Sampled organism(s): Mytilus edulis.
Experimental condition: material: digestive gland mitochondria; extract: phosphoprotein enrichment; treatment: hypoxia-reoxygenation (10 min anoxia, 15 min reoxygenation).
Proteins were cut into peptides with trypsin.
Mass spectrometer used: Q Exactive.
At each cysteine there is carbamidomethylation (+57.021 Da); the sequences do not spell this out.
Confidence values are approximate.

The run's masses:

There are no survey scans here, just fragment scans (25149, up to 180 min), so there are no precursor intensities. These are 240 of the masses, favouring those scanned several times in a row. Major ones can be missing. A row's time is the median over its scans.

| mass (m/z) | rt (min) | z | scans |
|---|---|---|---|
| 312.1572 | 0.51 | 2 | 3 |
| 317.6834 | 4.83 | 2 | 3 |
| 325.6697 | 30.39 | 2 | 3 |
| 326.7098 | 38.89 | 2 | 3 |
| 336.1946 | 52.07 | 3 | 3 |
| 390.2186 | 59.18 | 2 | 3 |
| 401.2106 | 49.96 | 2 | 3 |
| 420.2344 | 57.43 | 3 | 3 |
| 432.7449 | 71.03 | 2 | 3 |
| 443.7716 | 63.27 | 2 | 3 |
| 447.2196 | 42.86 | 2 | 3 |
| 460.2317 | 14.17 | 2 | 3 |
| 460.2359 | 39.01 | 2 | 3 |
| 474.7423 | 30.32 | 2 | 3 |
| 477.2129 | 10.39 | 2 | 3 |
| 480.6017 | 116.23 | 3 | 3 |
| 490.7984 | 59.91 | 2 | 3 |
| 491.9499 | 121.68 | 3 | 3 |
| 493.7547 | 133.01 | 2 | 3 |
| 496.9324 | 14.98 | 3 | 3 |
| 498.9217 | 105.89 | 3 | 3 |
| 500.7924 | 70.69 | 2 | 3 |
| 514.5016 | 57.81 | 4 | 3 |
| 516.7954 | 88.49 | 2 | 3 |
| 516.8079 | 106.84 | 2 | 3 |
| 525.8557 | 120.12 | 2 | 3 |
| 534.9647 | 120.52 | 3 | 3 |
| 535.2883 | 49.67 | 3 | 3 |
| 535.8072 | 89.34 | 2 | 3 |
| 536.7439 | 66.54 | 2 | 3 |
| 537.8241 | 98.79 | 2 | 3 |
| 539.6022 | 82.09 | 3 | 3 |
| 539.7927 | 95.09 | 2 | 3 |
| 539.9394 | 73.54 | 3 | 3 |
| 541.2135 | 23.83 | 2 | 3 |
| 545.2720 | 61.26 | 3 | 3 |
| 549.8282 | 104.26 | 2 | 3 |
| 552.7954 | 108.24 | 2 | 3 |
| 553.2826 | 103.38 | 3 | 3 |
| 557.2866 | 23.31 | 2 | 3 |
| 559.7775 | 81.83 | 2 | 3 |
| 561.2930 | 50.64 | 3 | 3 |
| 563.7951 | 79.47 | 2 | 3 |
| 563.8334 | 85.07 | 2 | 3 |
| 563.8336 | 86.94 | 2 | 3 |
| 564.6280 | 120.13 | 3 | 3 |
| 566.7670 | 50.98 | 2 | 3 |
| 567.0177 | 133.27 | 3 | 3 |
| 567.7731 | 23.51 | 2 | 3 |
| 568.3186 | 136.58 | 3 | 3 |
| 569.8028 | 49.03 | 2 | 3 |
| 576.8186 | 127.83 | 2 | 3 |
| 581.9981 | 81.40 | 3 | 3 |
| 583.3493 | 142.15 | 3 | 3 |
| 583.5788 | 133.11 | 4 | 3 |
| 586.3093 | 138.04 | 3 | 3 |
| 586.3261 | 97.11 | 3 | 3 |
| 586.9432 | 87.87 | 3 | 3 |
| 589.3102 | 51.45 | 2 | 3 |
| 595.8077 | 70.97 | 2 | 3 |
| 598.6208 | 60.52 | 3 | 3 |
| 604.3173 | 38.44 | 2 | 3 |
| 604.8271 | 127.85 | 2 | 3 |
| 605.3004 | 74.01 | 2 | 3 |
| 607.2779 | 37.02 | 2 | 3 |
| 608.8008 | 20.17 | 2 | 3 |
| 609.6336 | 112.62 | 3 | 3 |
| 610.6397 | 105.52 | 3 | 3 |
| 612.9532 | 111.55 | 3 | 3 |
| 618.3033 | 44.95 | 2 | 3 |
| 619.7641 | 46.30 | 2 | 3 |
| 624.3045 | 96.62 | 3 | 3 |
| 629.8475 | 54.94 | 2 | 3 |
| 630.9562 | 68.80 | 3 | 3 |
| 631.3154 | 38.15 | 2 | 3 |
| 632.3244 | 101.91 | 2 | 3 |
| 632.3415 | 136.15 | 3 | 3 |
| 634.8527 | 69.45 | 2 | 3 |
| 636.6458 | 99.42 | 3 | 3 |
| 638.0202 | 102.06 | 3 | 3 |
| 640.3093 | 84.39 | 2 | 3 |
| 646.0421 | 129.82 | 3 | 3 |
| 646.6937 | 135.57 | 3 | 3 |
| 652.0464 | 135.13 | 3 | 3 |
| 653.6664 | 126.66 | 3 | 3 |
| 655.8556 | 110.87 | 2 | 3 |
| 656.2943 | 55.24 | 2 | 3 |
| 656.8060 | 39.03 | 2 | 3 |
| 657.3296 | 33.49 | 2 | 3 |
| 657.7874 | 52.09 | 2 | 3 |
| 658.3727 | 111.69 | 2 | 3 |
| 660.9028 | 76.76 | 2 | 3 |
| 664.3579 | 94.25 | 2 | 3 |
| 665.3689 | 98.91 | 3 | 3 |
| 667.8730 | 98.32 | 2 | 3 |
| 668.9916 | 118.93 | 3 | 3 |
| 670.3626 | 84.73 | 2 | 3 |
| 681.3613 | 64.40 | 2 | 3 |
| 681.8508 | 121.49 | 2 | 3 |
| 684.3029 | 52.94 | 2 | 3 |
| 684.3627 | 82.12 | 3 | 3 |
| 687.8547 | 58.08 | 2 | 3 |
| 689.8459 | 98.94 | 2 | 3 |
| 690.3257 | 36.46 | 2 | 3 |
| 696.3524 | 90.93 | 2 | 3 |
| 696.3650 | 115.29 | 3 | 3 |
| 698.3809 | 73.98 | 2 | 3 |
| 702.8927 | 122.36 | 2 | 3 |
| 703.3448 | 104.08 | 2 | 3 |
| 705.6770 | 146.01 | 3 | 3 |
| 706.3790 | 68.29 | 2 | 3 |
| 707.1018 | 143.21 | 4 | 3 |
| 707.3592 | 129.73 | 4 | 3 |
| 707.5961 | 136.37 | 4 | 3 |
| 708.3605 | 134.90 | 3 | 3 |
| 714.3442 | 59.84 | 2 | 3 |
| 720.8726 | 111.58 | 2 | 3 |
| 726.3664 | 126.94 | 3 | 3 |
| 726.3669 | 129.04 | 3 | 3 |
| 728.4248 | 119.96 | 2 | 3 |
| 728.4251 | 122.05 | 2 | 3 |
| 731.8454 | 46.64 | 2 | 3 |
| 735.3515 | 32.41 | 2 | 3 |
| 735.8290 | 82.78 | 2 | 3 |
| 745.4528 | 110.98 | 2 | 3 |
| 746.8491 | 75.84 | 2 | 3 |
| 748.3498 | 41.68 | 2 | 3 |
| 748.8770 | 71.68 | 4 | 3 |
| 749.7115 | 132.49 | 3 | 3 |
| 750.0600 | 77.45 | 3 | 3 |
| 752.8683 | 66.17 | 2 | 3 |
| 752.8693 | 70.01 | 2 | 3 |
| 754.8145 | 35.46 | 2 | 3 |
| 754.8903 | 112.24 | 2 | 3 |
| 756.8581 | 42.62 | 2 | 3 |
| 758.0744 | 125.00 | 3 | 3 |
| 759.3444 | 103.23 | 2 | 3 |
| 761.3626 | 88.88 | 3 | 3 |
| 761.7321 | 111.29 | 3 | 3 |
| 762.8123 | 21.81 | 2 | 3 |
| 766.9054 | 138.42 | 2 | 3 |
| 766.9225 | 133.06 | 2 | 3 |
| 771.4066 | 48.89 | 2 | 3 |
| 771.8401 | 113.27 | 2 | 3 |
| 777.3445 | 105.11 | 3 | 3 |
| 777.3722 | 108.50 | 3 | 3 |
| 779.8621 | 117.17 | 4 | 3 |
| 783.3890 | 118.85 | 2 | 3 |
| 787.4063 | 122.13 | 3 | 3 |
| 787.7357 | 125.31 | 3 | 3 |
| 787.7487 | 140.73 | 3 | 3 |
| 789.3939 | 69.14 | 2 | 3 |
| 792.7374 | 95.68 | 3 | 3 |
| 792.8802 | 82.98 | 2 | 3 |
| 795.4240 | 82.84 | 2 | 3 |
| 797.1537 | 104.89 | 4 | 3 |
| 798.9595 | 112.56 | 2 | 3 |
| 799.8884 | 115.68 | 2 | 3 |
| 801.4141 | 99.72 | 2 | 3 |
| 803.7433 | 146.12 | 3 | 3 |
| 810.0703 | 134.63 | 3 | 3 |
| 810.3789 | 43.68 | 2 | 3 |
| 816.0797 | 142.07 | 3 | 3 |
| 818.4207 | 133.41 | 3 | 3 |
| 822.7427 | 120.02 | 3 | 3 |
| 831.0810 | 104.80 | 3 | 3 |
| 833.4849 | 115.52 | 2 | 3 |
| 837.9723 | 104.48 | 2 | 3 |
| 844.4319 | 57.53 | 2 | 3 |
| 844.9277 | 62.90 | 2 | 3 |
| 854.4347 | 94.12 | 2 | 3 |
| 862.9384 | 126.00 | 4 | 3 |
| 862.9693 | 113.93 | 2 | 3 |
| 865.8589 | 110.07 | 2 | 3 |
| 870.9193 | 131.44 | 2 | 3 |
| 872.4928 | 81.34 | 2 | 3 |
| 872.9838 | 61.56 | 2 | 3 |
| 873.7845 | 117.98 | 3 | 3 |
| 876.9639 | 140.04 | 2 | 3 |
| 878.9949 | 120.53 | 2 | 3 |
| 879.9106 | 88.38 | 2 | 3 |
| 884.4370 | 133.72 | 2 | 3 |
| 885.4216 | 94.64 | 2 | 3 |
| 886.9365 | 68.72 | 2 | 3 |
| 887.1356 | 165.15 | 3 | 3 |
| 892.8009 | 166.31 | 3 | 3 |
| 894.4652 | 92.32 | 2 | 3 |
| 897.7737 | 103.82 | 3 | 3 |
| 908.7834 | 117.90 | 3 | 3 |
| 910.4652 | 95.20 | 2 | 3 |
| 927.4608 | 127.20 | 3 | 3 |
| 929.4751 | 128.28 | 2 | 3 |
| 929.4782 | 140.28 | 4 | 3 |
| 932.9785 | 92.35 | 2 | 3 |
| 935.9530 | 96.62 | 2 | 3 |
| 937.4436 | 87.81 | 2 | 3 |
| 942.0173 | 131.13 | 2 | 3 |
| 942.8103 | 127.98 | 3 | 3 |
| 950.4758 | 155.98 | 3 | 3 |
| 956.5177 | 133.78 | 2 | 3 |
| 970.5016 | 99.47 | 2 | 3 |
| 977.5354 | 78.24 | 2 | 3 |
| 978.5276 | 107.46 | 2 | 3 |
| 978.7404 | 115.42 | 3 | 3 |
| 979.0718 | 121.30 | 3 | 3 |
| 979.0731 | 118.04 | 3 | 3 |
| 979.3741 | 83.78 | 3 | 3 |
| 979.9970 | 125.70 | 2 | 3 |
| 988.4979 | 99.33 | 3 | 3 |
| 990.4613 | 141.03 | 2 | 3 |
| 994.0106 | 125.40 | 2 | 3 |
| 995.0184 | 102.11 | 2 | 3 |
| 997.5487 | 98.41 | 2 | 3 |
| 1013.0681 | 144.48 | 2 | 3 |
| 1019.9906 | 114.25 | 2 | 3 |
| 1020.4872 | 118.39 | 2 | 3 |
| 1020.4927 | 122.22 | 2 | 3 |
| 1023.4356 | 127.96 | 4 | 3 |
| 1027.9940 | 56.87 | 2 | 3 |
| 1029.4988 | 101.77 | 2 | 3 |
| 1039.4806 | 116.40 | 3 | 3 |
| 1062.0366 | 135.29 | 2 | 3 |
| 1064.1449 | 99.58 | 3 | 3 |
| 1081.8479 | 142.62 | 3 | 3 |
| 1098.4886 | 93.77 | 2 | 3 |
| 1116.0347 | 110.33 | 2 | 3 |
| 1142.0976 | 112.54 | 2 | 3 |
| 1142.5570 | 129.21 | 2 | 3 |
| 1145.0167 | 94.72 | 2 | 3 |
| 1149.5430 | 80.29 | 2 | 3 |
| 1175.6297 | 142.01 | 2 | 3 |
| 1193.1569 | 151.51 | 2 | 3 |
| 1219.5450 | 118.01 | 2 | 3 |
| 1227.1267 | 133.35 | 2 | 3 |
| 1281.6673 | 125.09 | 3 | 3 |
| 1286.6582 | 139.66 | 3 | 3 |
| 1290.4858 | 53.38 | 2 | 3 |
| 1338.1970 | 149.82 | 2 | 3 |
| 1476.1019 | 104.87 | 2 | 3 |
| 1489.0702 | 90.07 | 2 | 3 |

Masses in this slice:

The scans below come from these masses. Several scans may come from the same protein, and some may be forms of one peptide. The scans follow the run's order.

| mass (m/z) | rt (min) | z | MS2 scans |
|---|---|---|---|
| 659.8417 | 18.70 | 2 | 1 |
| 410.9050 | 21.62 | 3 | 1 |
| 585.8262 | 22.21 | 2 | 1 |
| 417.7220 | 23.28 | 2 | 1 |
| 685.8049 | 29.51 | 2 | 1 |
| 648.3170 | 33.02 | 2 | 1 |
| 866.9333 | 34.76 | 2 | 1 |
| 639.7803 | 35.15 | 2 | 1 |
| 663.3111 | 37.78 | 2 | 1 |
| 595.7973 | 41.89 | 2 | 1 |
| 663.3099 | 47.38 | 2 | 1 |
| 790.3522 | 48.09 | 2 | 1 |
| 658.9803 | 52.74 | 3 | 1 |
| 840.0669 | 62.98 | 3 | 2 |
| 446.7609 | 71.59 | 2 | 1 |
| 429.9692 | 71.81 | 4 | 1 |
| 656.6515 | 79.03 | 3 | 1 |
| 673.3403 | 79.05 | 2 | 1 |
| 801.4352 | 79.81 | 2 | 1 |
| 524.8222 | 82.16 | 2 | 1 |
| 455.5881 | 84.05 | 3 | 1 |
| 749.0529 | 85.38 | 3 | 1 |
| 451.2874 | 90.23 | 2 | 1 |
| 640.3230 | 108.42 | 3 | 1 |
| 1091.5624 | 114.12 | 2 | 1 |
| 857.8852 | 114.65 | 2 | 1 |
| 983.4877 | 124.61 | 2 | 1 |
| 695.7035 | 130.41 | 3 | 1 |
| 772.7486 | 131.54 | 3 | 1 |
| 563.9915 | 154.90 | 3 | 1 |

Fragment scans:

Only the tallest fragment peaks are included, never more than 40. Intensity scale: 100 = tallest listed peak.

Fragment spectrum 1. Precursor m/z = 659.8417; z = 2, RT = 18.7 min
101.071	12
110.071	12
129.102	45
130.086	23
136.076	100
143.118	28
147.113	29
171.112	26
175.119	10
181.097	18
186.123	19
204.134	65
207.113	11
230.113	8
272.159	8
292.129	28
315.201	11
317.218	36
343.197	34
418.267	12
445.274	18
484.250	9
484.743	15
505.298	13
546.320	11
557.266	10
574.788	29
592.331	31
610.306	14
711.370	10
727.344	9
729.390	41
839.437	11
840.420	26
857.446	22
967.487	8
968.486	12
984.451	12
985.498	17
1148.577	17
Fragment assignments: imm. Y (136.076); y2 (204.134); y1-H2O (129.102); y7 (729.390); y3 (317.218); y6 (592.331); y10^2+ (574.788); y1 (147.113); internal YQ (292.129); a2 (143.118); b2 (171.112); y8-NH3 (840.420); y1-NH3 (130.086); y8 (857.446); y2-H2O (186.123); y9 (985.498); y10 (1148.577); y9-NH3^2+ (484.743); y11^2+ (610.306); y5 (505.298); imm. H (110.071); y9-NH3 (968.486); imm. Q (101.071); y4 (418.267); b9-H2O (984.451); y8-H2O (839.437); b6 (727.344); y9-H2O^2+ (484.250); internal TLG (272.159); y9-H2O (967.487)
Peptide call: VAYQQHSSTLGK
Chance of being right: 99%

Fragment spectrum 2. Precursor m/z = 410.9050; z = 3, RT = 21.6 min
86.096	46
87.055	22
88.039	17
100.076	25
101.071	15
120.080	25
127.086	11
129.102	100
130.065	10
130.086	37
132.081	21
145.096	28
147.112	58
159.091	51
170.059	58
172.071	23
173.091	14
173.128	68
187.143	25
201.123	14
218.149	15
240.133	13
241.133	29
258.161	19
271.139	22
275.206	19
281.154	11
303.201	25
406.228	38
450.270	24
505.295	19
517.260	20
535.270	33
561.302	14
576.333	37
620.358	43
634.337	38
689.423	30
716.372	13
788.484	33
Fragment assignments: y1-H2O (129.102); y1 (147.112); imm. L/I (86.096); y1-NH3 (130.086); y5 (576.333); y7 (788.484); y6 (689.423); a2 (145.096); imm. N (87.055); internal NGV (271.139); y2 (275.206); y4 (505.295); b2 (173.091)
Peptide call: ATNGVVLATEKK
Chance of being right: 99%

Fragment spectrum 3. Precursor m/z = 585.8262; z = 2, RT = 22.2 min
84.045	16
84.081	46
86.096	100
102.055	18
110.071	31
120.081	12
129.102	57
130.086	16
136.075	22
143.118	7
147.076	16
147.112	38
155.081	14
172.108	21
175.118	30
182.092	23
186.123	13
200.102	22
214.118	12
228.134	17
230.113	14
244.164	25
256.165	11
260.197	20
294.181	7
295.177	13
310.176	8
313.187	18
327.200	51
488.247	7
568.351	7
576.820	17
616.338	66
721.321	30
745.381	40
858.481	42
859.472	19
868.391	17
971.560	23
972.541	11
Fragment assignments: imm. L/I (86.096); y5 (616.338); y1-H2O (129.102); imm. K-NH3 (84.081); y6 (745.381); y1 (147.112); b2-H2O (182.092); b2 (200.102); a2 (172.108); b3 (313.187); imm. E (102.055); p-H2O^2+ (576.820); y1-NH3 (130.086); imm. E-H2O (84.045); b3-H2O (295.177)
Peptide call: QAIIEPSREK
Chance of being right: 99%

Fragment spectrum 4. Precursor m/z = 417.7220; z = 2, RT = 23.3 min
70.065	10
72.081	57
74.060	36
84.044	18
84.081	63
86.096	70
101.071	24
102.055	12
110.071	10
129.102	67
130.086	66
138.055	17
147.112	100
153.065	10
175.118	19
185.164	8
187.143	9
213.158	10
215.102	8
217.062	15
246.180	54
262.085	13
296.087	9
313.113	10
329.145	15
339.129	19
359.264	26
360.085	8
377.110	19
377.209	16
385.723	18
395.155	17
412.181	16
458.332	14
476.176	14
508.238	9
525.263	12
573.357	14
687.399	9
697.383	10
Fragment assignments: y1 (147.112); imm. L/I (86.096); y1-H2O (129.102); y1-NH3 (130.086); imm. K-NH3 (84.081); imm. V (72.081); y2 (246.180); y3 (359.264); b3 (377.110); p-CH4SO^2+ (385.723); b4-CH4SO (412.181); internal NDV (329.145); b4 (476.176); y4 (458.332); y5 (573.357); b2 (262.085); b5-CH4SO (525.263); b3-CH4SO (313.113); internal VI (213.158); y6 (687.399); internal DV (215.102); b3-NH3 (360.085); internal VI-CO (185.164)
Peptide call: M(+15.99)NDVIVK
Chance of being right: 99%

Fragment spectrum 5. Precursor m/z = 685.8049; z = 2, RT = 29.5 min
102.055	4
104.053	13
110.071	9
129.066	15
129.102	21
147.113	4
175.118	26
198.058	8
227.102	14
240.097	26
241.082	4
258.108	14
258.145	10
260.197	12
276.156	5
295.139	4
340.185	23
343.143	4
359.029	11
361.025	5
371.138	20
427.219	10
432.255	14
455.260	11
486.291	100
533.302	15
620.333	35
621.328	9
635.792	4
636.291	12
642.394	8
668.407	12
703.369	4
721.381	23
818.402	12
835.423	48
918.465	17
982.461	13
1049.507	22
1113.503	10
Fragment assignments: y8 (835.423); y6 (620.333); y1 (175.118); b2-H2O (240.097); y7 (721.381); y10-CH4SO (1049.507); b3-H2O (371.138); y9-CH4SO (918.465); y5 (533.302); b2 (258.108); y4 (432.255); imm. M (104.053); y9 (982.461); y8-NH3 (818.402); y10 (1113.503); internal GSL (258.145); a1 (102.055); b2-NH3 (241.082); y7-H2O (703.369)
Peptide call: EQMM(+15.99)NTSTGSLR
Chance of being right: 99%

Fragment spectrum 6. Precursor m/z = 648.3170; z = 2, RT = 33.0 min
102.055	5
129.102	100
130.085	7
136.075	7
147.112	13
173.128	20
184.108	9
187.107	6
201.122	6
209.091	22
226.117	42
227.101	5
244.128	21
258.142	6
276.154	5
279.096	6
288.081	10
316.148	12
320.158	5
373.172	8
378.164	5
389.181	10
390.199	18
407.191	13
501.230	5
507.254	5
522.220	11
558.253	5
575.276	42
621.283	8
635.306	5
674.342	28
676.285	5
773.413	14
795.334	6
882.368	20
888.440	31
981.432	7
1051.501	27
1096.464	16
Fragment assignments: none made
Peptide call: unknown
Several fragments fit a peptide of similar m/z: DKYDVVGQNEK/2 at m/z 647.82, with y1 (147.112); b2 (244.128); y2 (276.154); y3 (390.199); b3 (407.191); b4 (522.220); y5 (575.276); y6 (674.342); y7 (773.413); y8 (888.440); y9 (1051.501)

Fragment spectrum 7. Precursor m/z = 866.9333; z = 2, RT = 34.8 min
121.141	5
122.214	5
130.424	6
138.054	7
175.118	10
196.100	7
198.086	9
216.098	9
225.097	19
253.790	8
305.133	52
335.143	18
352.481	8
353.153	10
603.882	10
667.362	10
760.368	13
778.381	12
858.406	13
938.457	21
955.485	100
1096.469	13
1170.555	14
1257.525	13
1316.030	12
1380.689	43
Fragment assignments: y9 (955.485); y13 (1380.689); y9-NH3 (938.457); b2 (225.097); b3-H2O (335.143); y11 (1170.555); p-NH3^2+ (858.406); b7-H2O (760.368); b7 (778.381); b3 (353.153); internal SQ-H2O (198.086); internal SQ (216.098)
Peptide call: HSQPISQPPDVTNNAK
Chance of being right: 90%

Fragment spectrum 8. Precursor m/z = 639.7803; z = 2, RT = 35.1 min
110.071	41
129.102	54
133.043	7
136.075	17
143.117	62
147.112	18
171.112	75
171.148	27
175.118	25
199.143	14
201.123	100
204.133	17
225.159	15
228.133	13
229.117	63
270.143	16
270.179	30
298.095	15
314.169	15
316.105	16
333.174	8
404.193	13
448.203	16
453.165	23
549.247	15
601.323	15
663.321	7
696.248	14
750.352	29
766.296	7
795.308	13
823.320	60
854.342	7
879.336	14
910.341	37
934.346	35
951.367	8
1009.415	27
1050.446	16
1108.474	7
Fragment assignments: a2 (201.123); b2 (229.117); y8 (823.320); y1-H2O (129.102); y9-NH3 (934.346); y1 (147.112); y2 (204.133); y4 (448.203); y10 (1050.446); y5 (549.247); y3 (333.174); y9 (951.367); y7 (766.296); imm. C(cam) (133.043)
Peptide call: DIVQGGCTDEGK
Chance of being right: 90%

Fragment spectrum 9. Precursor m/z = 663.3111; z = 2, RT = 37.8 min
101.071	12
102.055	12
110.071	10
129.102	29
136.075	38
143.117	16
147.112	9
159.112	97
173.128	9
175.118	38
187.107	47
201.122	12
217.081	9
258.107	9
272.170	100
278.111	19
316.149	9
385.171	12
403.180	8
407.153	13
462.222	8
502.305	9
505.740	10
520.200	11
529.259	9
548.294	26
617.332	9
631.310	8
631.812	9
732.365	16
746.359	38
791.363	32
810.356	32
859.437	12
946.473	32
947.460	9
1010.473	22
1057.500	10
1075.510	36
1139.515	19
Fragment assignments: a2 (159.112); b2 (187.107); y6-CH4SO (746.359); y1 (175.118); y9-CH4SO (1075.510); y6 (810.356); y8-CH4SO (946.473); y4 (548.294); y8 (1010.473); y9 (1139.515); y7-CH4SO (859.437); imm. E (102.055); b4-H2O (385.171); y8^2+ (505.740); p-CH4SO^2+ 13C (631.812); b3 (316.149); b4 (403.180); p-CH4SO^2+ (631.310); y7^2+ (462.222)
Peptide call: SVESIM(+15.99)DMNKR
Chance of being right: 98%

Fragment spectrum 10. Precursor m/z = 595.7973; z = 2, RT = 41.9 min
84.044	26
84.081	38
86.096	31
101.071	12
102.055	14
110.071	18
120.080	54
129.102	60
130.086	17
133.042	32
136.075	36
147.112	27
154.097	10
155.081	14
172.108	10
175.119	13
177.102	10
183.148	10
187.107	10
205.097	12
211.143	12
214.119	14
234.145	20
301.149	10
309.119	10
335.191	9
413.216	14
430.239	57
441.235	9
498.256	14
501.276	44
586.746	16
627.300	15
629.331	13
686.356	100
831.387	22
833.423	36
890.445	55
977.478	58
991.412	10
Fragment assignments: y7 (686.356); y10 (977.478); y4 (430.239); y9 (890.445); imm. F (120.080); y5 (501.276); y8 (833.423); imm. Q-NH3 (84.044); y4-NH3 (413.216); b3 (214.119); y1 (175.119); y6 (629.331); imm. Q (101.071); internal GF (205.097); internal GF-CO (177.102); b4 (301.149); internal VS (187.107)
Peptide call: GGVSGFGQAPASR
Chance of being right: 99%

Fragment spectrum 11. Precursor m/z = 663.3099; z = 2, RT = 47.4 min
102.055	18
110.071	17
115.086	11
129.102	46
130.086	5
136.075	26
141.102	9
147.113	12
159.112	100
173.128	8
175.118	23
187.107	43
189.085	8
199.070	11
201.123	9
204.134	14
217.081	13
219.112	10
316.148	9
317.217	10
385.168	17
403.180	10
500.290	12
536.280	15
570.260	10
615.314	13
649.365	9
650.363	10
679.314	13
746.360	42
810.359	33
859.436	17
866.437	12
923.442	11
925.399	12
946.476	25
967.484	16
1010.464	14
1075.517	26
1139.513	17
Same precursor as scan 9, but 10 min later. A modification may sit on another residue here, which would move the fragments between the two sites. Shared peaks include that scan's b2, b3, b4, y1, y6, y8 and y9.
Fragment assignments: a2 (159.112); b2 (187.107); y6-CH4SO (746.360); y6 (810.359); y9-CH4SO (1075.517); y8-CH4SO (946.476); y1 (175.118); imm. E (102.055); b4-H2O (385.168); y7-CH4SO (859.436); y9 (1139.513); y8 (1010.464); internal ES (217.081); y5-CH4SO (615.314); y5 (679.314); y4-CH4SO (500.290); internal ES-H2O (199.070); y7 (923.442); b4 (403.180); y9^2+ (570.260); b3 (316.148); internal SI (201.123); internal SI-CO (173.128); internal ES-CO (189.085)
Peptide call: SVESIMDM(+15.99)NKR
Chance of being right: 95%

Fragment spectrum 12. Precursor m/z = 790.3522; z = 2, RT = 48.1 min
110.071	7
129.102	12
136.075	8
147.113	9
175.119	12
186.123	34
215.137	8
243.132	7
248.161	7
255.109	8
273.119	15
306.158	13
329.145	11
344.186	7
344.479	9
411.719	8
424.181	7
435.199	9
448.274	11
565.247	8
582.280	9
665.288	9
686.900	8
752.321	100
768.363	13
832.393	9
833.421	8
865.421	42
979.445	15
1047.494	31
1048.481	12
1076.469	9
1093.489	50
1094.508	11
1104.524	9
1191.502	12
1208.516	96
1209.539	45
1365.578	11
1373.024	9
Fragment assignments: y6 (752.321); y10 (1208.516); y9 (1093.489); y8 (979.445); b3 (273.119); y2 (306.158); y1 (175.119); internal NVD (329.145); y5 (665.288); y3 (435.199); y9-NH3 (1076.469); b3-H2O (255.109)
Peptide call: ASNVDNNISTEEMR
Chance of being right: 99%

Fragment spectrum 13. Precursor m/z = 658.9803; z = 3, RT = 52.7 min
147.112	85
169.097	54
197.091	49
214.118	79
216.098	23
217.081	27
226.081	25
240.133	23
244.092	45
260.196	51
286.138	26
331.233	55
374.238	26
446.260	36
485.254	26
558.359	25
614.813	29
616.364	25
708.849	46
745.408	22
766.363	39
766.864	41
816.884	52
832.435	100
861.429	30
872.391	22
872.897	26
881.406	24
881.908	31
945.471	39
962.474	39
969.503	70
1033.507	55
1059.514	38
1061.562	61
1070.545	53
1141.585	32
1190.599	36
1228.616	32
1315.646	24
Fragment assignments: y8 (832.435); y1 (147.112); b2 (214.118); y9 (969.503); y3 (331.233); y10 (1070.545); y16^2+ (816.884); y2 (260.196); b2-NH3 (197.091); y14^2+ (708.849); internal NE (244.092); y15^2+ 13C (766.864); y15^2+ (766.363); y4 (446.260); y11 (1141.585); y12 (1228.616); y17^2+ 13C (881.908); y12^2+ (614.813); internal TD (217.081); y9^2+ (485.254); internal AVD (286.138); y17-NH3^2+ (872.897); internal NE-H2O (226.081); y6 (616.364); y13 (1315.646); y17^2+ (881.406); internal NE-CO (216.098); y7 (745.408)
Peptide call: VNETDTSSATHSEAVDALK
Chance of being right: 99%
Further peaks fit a co-eluting peptide: KETCEIAINIK/2 at m/z 659.85, with y3 (374.238); y5 (558.359); b8 (945.471); b9 (1059.514); y9 (1061.562); y10 (1190.599)

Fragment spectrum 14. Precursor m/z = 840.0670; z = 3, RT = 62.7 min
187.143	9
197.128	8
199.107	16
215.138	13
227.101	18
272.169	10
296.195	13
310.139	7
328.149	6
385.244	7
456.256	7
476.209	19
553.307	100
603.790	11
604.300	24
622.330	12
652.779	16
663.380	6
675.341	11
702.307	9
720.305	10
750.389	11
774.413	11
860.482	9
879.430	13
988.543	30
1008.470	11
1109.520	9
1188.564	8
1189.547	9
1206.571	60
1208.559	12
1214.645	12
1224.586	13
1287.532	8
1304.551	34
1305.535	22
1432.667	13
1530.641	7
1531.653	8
Fragment assignments: y5 (553.307); y11-H3PO4 (1206.571); y11 (1304.551); b9 (988.543); internal PSYQ (476.209); internal PE (227.101); y11^2+ (652.779); internal PT (199.107); y8-H3PO4 (879.430); b2 (215.138); b3-H2O (296.195); y13-H3PO4 (1432.667); y6-H3PO4 (622.330); b11 (1214.645); y7-H3PO4 (750.389); y9-H3PO4 (1008.470); y11-H3PO4^2+ (603.790); y2 (272.169); y6 (720.305); a2 (187.143); b8 (860.482); internal PSYQPE (702.307); y10-H3PO4 (1109.520); b2-H2O (197.128); y11-NH3 (1287.532); y13 13C (1531.653); b4 (385.244); y13 (1530.641); internal EPT-H2O (310.139); y4 (456.256); internal EPT (328.149)
Peptide call: LTVAKPSYQPEPTEEQS(+79.97)PPSPR
Chance of being right: 99%

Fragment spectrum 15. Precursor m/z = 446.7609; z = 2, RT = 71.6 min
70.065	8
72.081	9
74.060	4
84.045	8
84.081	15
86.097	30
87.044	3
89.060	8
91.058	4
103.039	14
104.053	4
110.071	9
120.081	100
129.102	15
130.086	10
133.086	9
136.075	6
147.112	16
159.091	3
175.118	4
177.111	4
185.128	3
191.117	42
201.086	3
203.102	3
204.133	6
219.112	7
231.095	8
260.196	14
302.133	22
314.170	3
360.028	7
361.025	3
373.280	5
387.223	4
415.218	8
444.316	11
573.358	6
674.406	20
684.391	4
Fragment assignments: imm. F (120.081); a2 (191.117); imm. L/I (86.097); internal TEA (302.133); y6 (674.406); y1 (147.112); y1-H2O (129.102); imm. K-NH3 (84.081); y2 (260.196); y4 (444.316); y1-NH3 (130.086); imm. E-H2O (84.045); internal TE (231.095); internal TEAL (415.218); b2 (219.112); y5 (573.358); y3 (373.280); imm. T (74.060); internal TE-CO (203.102); internal EAL (314.170); internal EA (201.086); internal AL (185.128)
Peptide call: AFTEALLK
Chance of being right: 99%

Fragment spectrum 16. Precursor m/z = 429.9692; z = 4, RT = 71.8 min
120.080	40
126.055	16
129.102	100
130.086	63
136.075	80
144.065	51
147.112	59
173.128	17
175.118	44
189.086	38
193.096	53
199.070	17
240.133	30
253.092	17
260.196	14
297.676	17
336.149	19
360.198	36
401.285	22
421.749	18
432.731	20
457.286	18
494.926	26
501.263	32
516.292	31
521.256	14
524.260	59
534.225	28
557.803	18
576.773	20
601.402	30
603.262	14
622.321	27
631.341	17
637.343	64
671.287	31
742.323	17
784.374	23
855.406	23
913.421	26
Fragment assignments: y1-H2O (129.102); y1-NH3 (130.086); y1 (147.112); b13^3+ (524.260); imm. F (120.080); a2 (189.086); y8^2+ (501.263); internal DRFD (534.225); y10^2+ (622.321); y7^2+ (432.731); y9^2+ (557.803); b2-H2O (199.070); y2 (260.196); b5 (603.262)
Peptide call: DTEKELHDRFDALK
Chance of being right: 90%

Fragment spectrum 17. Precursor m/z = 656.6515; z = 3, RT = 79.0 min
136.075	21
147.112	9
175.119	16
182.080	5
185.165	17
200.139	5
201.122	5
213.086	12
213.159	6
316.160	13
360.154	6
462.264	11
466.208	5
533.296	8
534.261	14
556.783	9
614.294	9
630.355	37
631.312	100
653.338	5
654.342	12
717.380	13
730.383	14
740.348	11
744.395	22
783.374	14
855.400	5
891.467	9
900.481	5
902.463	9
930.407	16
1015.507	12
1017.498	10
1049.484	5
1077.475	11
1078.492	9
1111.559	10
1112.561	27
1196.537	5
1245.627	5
Fragment assignments: y6 (631.312); y7 (744.395); y1 (175.119); b8 (930.407); b7 (783.374); y5 (534.261); y6^2+ (316.160); b9 (1077.475); y6-NH3 (614.294); y8 (891.467); a9 (1049.484)
Peptide call: DQRPQSAM(+15.99)FFLPGNTSR
Chance of being right: 90%

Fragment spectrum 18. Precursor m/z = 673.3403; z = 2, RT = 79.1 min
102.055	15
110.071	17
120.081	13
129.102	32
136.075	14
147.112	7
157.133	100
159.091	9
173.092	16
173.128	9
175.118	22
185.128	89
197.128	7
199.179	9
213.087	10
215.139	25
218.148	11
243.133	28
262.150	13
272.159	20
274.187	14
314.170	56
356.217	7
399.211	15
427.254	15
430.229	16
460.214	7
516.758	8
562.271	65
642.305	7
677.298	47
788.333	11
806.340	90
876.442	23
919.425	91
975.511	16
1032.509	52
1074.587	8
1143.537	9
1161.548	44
Fragment assignments: a2 (157.133); y7 (919.425); y6 (806.340); b2 (185.128); y4 (562.271); b3 (314.170); y8 (1032.509); y5 (677.298); y9 (1161.548); internal LE (243.133); internal LE-CO (215.139); y1 (175.118); imm. H (110.071); y3 (399.211); b4 (427.254); imm. E (102.055); imm. Y (136.075); y2 (262.150); y6-H2O (788.333); y9-H2O (1143.537); y8^2+ (516.758); y7^2+ (460.214); internal LEL (356.217)
Peptide call: ALELLEDYHSR
Chance of being right: 99%

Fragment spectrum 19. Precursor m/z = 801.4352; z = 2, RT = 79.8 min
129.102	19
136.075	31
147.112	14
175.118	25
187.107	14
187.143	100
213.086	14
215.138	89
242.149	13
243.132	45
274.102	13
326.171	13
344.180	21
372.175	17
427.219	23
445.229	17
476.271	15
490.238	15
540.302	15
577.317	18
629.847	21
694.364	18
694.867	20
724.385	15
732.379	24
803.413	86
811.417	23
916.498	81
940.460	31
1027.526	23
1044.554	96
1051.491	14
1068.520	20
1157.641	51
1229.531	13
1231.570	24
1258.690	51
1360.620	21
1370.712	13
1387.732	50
Fragment assignments: a2 (187.143); y8 (1044.554); b2 (215.138); y6 (803.413); y7 (916.498); y9 (1157.641); y10 (1258.690); y11 (1387.732); internal LE (243.132); y1 (175.118); y5 (732.379); b4-H2O (427.219); y8-NH3 (1027.526); b3 (344.180); y10^2+ (629.847); y11^2+ 13C (694.867); y11^2+ (694.364); b4 (445.229); b5-H2O (540.302); y3 (490.238); internal LQ (242.149); b3-H2O (326.171); y11-NH3 (1370.712)
Peptide call: TLETLQIANKWER
Chance of being right: 99%

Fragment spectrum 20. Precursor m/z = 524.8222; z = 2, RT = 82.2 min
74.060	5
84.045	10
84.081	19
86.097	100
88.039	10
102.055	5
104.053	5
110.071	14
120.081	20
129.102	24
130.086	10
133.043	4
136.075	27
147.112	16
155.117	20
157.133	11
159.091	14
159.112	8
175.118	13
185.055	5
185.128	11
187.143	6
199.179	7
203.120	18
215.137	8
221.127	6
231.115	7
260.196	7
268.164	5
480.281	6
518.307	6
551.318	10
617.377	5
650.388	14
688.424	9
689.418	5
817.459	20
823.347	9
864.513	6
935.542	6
Fragment assignments: imm. L/I (86.097); imm. Y (136.075); y1-H2O (129.102); imm. K-NH3 (84.081); y1 (147.112); y6 (650.388); b2 (185.128); a2 (157.133); y5 (551.318); y1-NH3 (130.086); internal TL (215.137); y2 (260.196); internal TL-CO (187.143); y8 (864.513); y4 (480.281); imm. T (74.060); b3-H2O (268.164)
Peptide call: IATLVAGYLK
Chance of being right: 99%

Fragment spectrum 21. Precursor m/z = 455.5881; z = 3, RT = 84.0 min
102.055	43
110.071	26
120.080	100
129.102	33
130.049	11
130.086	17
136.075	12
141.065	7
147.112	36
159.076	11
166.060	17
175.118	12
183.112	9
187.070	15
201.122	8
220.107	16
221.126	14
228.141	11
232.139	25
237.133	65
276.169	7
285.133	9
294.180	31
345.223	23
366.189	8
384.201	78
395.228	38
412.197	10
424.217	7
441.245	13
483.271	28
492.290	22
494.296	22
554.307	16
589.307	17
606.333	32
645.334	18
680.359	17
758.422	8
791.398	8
Fragment assignments: imm. F (120.080); y5 (606.333); y2 (232.139); y3 (345.223); y4 (492.290); b6 (645.334); y5-NH3 (589.307); b4^2+ (221.126); b4 (441.245); y1 (175.118); b7 (758.422); b4-NH3 (424.217)
Peptide call: KPTNFGLNFLGR isolated at M+1
Chance of being right: 99%

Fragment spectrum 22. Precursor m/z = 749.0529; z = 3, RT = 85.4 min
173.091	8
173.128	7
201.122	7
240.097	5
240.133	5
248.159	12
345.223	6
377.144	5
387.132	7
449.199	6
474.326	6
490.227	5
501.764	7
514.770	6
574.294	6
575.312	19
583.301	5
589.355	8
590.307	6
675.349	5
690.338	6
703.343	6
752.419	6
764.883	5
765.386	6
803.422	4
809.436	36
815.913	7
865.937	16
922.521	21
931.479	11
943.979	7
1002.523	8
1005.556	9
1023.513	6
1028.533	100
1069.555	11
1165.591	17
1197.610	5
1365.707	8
Fragment assignments: y10 (1028.533); y5 (575.312); y11 (1165.591); y16^2+ (865.937); y9 (931.479); y13 (1365.707); b2 (201.122); a2 (173.128); y18^2+ (943.979); y6 (690.338); y3 (345.223); y10^2+ (514.770); y11-H2O^2+ (574.294); y14^2+ 13C (765.386); b3-H2O (240.133); y14^2+ (764.883); y11^2+ (583.301); y7 (803.422)
Peptide call: LSGTGVTTYSLHPGAIDTELGR
Chance of being right: 99%
Further peaks fit a co-eluting peptide: TAEQM(+15.99)LGYDLITK/2 at m/z 749.87, with b2 (173.091); y2 (248.159); y4 (474.326); y5 (589.355); y6 (752.419); y7 (809.436); y8 (922.521); y9 (1069.555); y10 (1197.610)

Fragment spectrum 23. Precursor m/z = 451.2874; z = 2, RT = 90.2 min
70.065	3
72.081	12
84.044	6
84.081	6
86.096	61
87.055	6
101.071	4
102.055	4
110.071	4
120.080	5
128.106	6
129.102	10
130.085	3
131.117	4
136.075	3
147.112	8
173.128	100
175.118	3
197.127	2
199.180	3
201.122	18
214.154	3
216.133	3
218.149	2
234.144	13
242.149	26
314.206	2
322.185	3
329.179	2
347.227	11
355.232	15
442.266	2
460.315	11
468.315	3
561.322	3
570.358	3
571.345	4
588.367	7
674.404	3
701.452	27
Fragment assignments: a2 (173.128); imm. L/I (86.096); y6 (701.452); internal LQ (242.149); b2 (201.122); internal ILQ (355.232); y2 (234.144); y3 (347.227); y4 (460.315); y1-H2O (129.102); y1 (147.112); y5 (588.367); imm. Q-NH3 (84.044); imm. K-NH3 (84.081); imm. Q (101.071); y5-NH3 (571.345); y2-H2O (216.133); y1-NH3 (130.085); y5-H2O (570.358); internal LQ-CO (214.154); internal ILQI (468.315); b4 (442.266); b3 (314.206)
Peptide call: SILQILSK
Chance of being right: 98%

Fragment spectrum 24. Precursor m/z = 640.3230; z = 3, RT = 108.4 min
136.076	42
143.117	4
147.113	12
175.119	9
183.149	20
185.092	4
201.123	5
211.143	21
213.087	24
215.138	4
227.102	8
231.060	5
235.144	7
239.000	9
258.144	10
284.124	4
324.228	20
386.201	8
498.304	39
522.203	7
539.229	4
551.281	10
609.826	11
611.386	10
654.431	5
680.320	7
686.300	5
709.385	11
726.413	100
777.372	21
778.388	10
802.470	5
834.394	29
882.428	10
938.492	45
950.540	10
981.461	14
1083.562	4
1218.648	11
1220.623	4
Fragment assignments: b6 (726.413); b8 (938.492); b4 (498.304); y7 (834.394); internal DP (213.087); y6 (777.372); y8 (981.461); y1 (147.113); b6-NH3 (709.385); b5 (611.386); y2-NH3 (258.144); y4 (551.281); y3-H2O (386.201); internal PE (227.102); y5 (680.320); internal DP-CO (185.092); internal GPE (284.124)
Peptide call: RIIDLDPDFGPEFEQK
Chance of being right: 99%

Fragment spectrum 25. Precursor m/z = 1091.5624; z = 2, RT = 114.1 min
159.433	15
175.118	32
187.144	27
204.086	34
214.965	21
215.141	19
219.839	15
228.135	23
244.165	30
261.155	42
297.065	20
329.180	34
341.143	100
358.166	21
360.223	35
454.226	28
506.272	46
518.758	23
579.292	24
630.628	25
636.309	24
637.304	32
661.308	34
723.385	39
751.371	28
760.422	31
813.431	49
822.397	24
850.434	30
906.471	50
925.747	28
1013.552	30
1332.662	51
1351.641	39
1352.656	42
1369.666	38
Fragment assignments: internal PDQ (341.143); y12 (1332.662); y7 (813.431); y2 (261.155); b13-NH3 (1352.656); b13-H2O (1351.641); b13 (1369.666); y3 (360.223); b3 (329.180); b8 (850.434); y9 (1013.552); internal LPDQ (454.226); b7 (751.371); a2 (187.144); internal LN (228.135); b10-H2O^2+ (518.758); b2 (215.141)
Peptide call: TLNLN(+0.98)GHVGFDSLPDQLVNK
Chance of being right: 85%

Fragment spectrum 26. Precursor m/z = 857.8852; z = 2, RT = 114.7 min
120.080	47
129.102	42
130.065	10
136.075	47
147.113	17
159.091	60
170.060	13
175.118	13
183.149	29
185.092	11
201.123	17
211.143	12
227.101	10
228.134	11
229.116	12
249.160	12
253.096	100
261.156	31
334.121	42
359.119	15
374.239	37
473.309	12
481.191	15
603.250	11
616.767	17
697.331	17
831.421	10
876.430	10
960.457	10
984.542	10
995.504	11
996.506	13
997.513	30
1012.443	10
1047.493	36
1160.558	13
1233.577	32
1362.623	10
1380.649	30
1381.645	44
Fragment assignments: imm. W (159.091); imm. F (120.080); y11 13C (1381.645); y1-H2O (129.102); b2 (334.121); y3 (374.239); y9 (1047.493); y10 (1233.577); y2 (261.156); y11 (1380.649); y1 (147.113); internal NED (359.119); b3 (481.191); y4 (473.309); internal LN (228.134); y11-H2O (1362.623); y8 (960.457); y7 (831.421)
Peptide call: WM(+15.99)FWSENEDVLNK isolated at M+1
Chance of being right: 98%

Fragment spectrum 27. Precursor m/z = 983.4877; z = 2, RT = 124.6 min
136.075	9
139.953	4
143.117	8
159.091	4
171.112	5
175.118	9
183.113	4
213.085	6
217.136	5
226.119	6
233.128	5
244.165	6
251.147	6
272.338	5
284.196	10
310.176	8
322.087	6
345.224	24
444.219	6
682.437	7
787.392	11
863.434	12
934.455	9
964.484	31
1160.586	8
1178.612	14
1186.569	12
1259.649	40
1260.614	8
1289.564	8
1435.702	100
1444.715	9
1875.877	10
Fragment assignments: y13 (1435.702); y9 (964.484); y3 (345.224); y11 (1178.612); y8 (863.434); b3 (284.196); y1 (175.118); a2 (143.117); b2 (171.112)
Peptide call: GLLSCPCTLTQAFGDIGR
Chance of being right: 90%

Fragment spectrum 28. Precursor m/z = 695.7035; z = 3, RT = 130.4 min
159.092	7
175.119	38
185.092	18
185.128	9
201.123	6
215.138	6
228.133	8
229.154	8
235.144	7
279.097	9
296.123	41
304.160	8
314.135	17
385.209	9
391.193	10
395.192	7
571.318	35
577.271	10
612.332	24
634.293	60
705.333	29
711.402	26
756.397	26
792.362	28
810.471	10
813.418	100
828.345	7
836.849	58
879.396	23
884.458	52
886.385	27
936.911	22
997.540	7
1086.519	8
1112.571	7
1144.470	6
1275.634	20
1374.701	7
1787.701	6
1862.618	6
Fragment assignments: y8 (813.418); y9 (884.458); y5 (571.318); y7 (756.397); b8 (711.402); b7 (612.332); y12 (1275.634); b9 (810.471); internal YD (279.097); b4 (385.209); b2 (185.128); y2 (229.154); internal VGA (228.133); y11 (1112.571); y10 (997.540); y13 (1374.701)
Peptide call: LAAEVGAVVYDLAGGQGERPL
Chance of being right: 99%

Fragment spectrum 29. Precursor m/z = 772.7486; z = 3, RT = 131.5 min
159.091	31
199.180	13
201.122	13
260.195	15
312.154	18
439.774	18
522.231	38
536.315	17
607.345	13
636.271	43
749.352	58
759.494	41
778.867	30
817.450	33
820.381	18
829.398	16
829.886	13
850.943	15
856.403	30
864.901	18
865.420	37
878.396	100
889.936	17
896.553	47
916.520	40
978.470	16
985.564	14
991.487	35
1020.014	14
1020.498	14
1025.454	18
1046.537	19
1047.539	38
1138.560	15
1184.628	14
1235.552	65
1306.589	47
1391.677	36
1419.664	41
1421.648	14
Fragment assignments: b7 (878.396); b10 (1235.552); b6 (749.352); y8 (896.553); b11 (1306.589); b5 (636.271); y7 (759.494); b12 (1419.664); b4 (522.231); a12 (1391.677); b8 (991.487); b13^2+ (778.867); b15-NH3^2+ (856.403); b15^2+ (864.901); b14-H2O^2+ (820.381); y8-H2O^2+ (439.774); b14^2+ (829.398); y2 (260.195); b18-NH3^2+ (1020.014)
Peptide call: RYSDNLELEDAIHTAILTLK isolated at M+1
Chance of being right: 99%

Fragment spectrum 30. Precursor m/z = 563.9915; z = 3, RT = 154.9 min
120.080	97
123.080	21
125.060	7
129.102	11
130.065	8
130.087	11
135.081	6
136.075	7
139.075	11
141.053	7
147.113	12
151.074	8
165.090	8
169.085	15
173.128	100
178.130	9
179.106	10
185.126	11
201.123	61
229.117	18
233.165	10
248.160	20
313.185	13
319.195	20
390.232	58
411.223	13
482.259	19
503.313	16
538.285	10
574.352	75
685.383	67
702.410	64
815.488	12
Fragment assignments: a2 (173.128); imm. F (120.080); y6 (574.352); y7-NH3 (685.383); y7 (702.410); b2 (201.123); y4 (390.232); y3 (319.195); y2 (248.160); internal ID (229.117); y5 (503.313); internal LQA (313.185); b4-H2O (411.223); y1 (147.113); y8 (815.488); y1-H2O (129.102); internal LA (185.126); y1-NH3 (130.087)
Peptide call: SLIDLANFLQAIAATK isolated at M+1
Chance of being right: 98%

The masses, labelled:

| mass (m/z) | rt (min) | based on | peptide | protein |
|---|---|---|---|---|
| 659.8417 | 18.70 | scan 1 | VAYQQHSSTLGK | Septin (A0A8S3RF37) |
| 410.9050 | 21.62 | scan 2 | ATNGVVLATEKK | Proteasome subunit alpha type (A0A8S3UYV2) |
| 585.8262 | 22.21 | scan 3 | QAIIEPSREK | Mitochondrial import inner membrane translocase subunit TIM50 (A0A8S3V7C5) |
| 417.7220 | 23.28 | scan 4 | M(+15.99)NDVIVK | DLG1 (A0A8S3RHZ5) |
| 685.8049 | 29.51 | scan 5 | EQMM(+15.99)NTSTGSLR | DLG1 (A0A8S3RHZ5) |
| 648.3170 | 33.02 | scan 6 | unassigned | - |
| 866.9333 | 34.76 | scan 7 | HSQPISQPPDVTNNAK | Disco-interacting protein 2 homolog B,Disco-interacting protein 2 homolog C,Disco-interacting protein 2 homolog A,Disco-interacting protein 2,Disco-interacting protein 2 homolog B-A (A0A8S3RZ38) |
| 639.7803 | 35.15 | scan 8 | DIVQGGCTDEGK | Uncharacterized protein (A0A8S3V1K1) |
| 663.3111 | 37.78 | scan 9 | SVESIM(+15.99)DMNKR | DLG1 (A0A8S3RHZ5) |
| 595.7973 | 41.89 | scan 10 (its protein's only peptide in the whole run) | GGVSGFGQAPASR | Derlin (A0A8S3UTW8) (rests on one peptide) |
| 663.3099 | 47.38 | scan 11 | SVESIMDM(+15.99)NKR | DLG1 (A0A8S3RHZ5) |
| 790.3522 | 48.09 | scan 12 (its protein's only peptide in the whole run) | ASNVDNNISTEEMR | Resistance to inhibitors of cholinesterase protein 3 N-terminal domain-containing protein (A0A8S3Q385) (rests on one peptide) |
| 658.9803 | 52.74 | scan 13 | VNETDTSSATHSEAVDALK | DLG1 (A0A8S3RHZ5) |
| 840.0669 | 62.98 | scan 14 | LTVAKPSYQPEPTEEQS(+79.97)PPSPR | DLG1 (A0A8S3RHZ5) |
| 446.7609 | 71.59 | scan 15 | AFTEALLK | 15-hydroxyprostaglandin dehydrogenase [NAD(+)] (A0A8S3UDK5) |
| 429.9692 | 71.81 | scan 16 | DTEKELHDRFDALK | Septin (A0A8S3RF37) |
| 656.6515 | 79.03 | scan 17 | DQRPQSAM(+15.99)FFLPGNTSR | Disco-interacting protein 2 homolog B,Disco-interacting protein 2 homolog C,Disco-interacting protein 2 homolog A,Disco-interacting protein 2,Disco-interacting protein 2 homolog B-A (A0A8S3RZ38) |
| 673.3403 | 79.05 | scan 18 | ALELLEDYHSR | DLG1 (A0A8S3RHZ5) |
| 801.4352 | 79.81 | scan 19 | TLETLQIANKWER | DLG1 (A0A8S3RHZ5) |
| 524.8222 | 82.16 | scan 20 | IATLVAGYLK | Phosphoacetylglucosamine mutase (A0A8S3VCR9) |
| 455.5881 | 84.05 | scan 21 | KPTNFGLNFLGR isolated at M+1 | Mitochondrial import inner membrane translocase subunit TIM50 (A0A8S3V7C5) |
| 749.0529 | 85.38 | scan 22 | LSGTGVTTYSLHPGAIDTELGR | RDH12 (A0A8S3T1H4) |
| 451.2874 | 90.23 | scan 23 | SILQILSK | UBE2Q (A0A8S3SRH1) |
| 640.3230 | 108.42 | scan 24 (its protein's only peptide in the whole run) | RIIDLDPDFGPEFEQK | Protein HTATIP2 (A0A8S3UWW6) (rests on one peptide) |
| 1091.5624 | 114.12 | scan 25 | TLNLN(+0.98)GHVGFDSLPDQLVNK | Septin (A0A8S3RF37) |
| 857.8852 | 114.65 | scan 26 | WM(+15.99)FWSENEDVLNK isolated at M+1 | UBE2Q (A0A8S3SRH1) |
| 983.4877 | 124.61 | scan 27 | GLLSCPCTLTQAFGDIGR | Uncharacterized protein (A0A8S3V1K1) |
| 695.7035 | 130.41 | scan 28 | LAAEVGAVVYDLAGGQGERPL | Phosphoacetylglucosamine mutase (A0A8S3VCR9) |
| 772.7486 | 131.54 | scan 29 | RYSDNLELEDAIHTAILTLK isolated at M+1 | Proteasome subunit alpha type (A0A8S3UYV2) |
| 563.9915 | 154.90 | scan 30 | SLIDLANFLQAIAATK isolated at M+1 | Mitochondrial import inner membrane translocase subunit TIM50 (A0A8S3V7C5) |

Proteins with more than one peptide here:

- Scans 1, 16 and 25: 3 peptides of Septin (MEDL_22122, A0A8S3RF37). These scans cover residues 50-69, 354-367 and 396-407 of its 411 residues.
- Scans 2 and 29: 2 peptides of Proteasome subunit alpha type (MEDL_62465, A0A8S3UYV2). These scans cover residues 39-50 and 174-193 of its 231 residues.
- Scans 3, 21 and 30: 3 peptides of Mitochondrial import inner membrane translocase subunit TIM50 (MEDL_65062, A0A8S3V7C5). These scans cover residues 167-176, 319-334 and 380-391 of its 392 residues.
- Scans 4, 5, 9, 11, 13, 14, 18 and 19: 7 peptides of DLG1 (MEDL_20733, A0A8S3RHZ5). These scans cover residues 11-21, 71-83, 230-255, 358-379, 525-536 and 816-826 of its 886 residues.
- Scans 7 and 17: 2 peptides of Disco-interacting protein 2 homolog B,Disco-interacting protein 2 homolog C,Disco-interacting protein 2 homolog A,Disco-interacting protein 2,Disco-interacting protein 2 homolog B-A (MEDL_26089, A0A8S3RZ38). These scans cover residues 170-186 and 196-211 of its 1490 residues.
- Scans 8 and 27: 2 peptides of Uncharacterized protein (MEDL_59322, A0A8S3V1K1). These scans cover residues 195-206 and 451-468 of its 982 residues.
- Scans 20 and 28: 2 peptides of Phosphoacetylglucosamine mutase (MEDL_64208, A0A8S3VCR9). These scans cover residues 351-360 and 571-591 of its 591 residues.
- Scans 23 and 26: 2 peptides of UBE2Q (MEDL_34767, A0A8S3SRH1). These scans cover residues 64-76 and 91-98 of its 655 residues.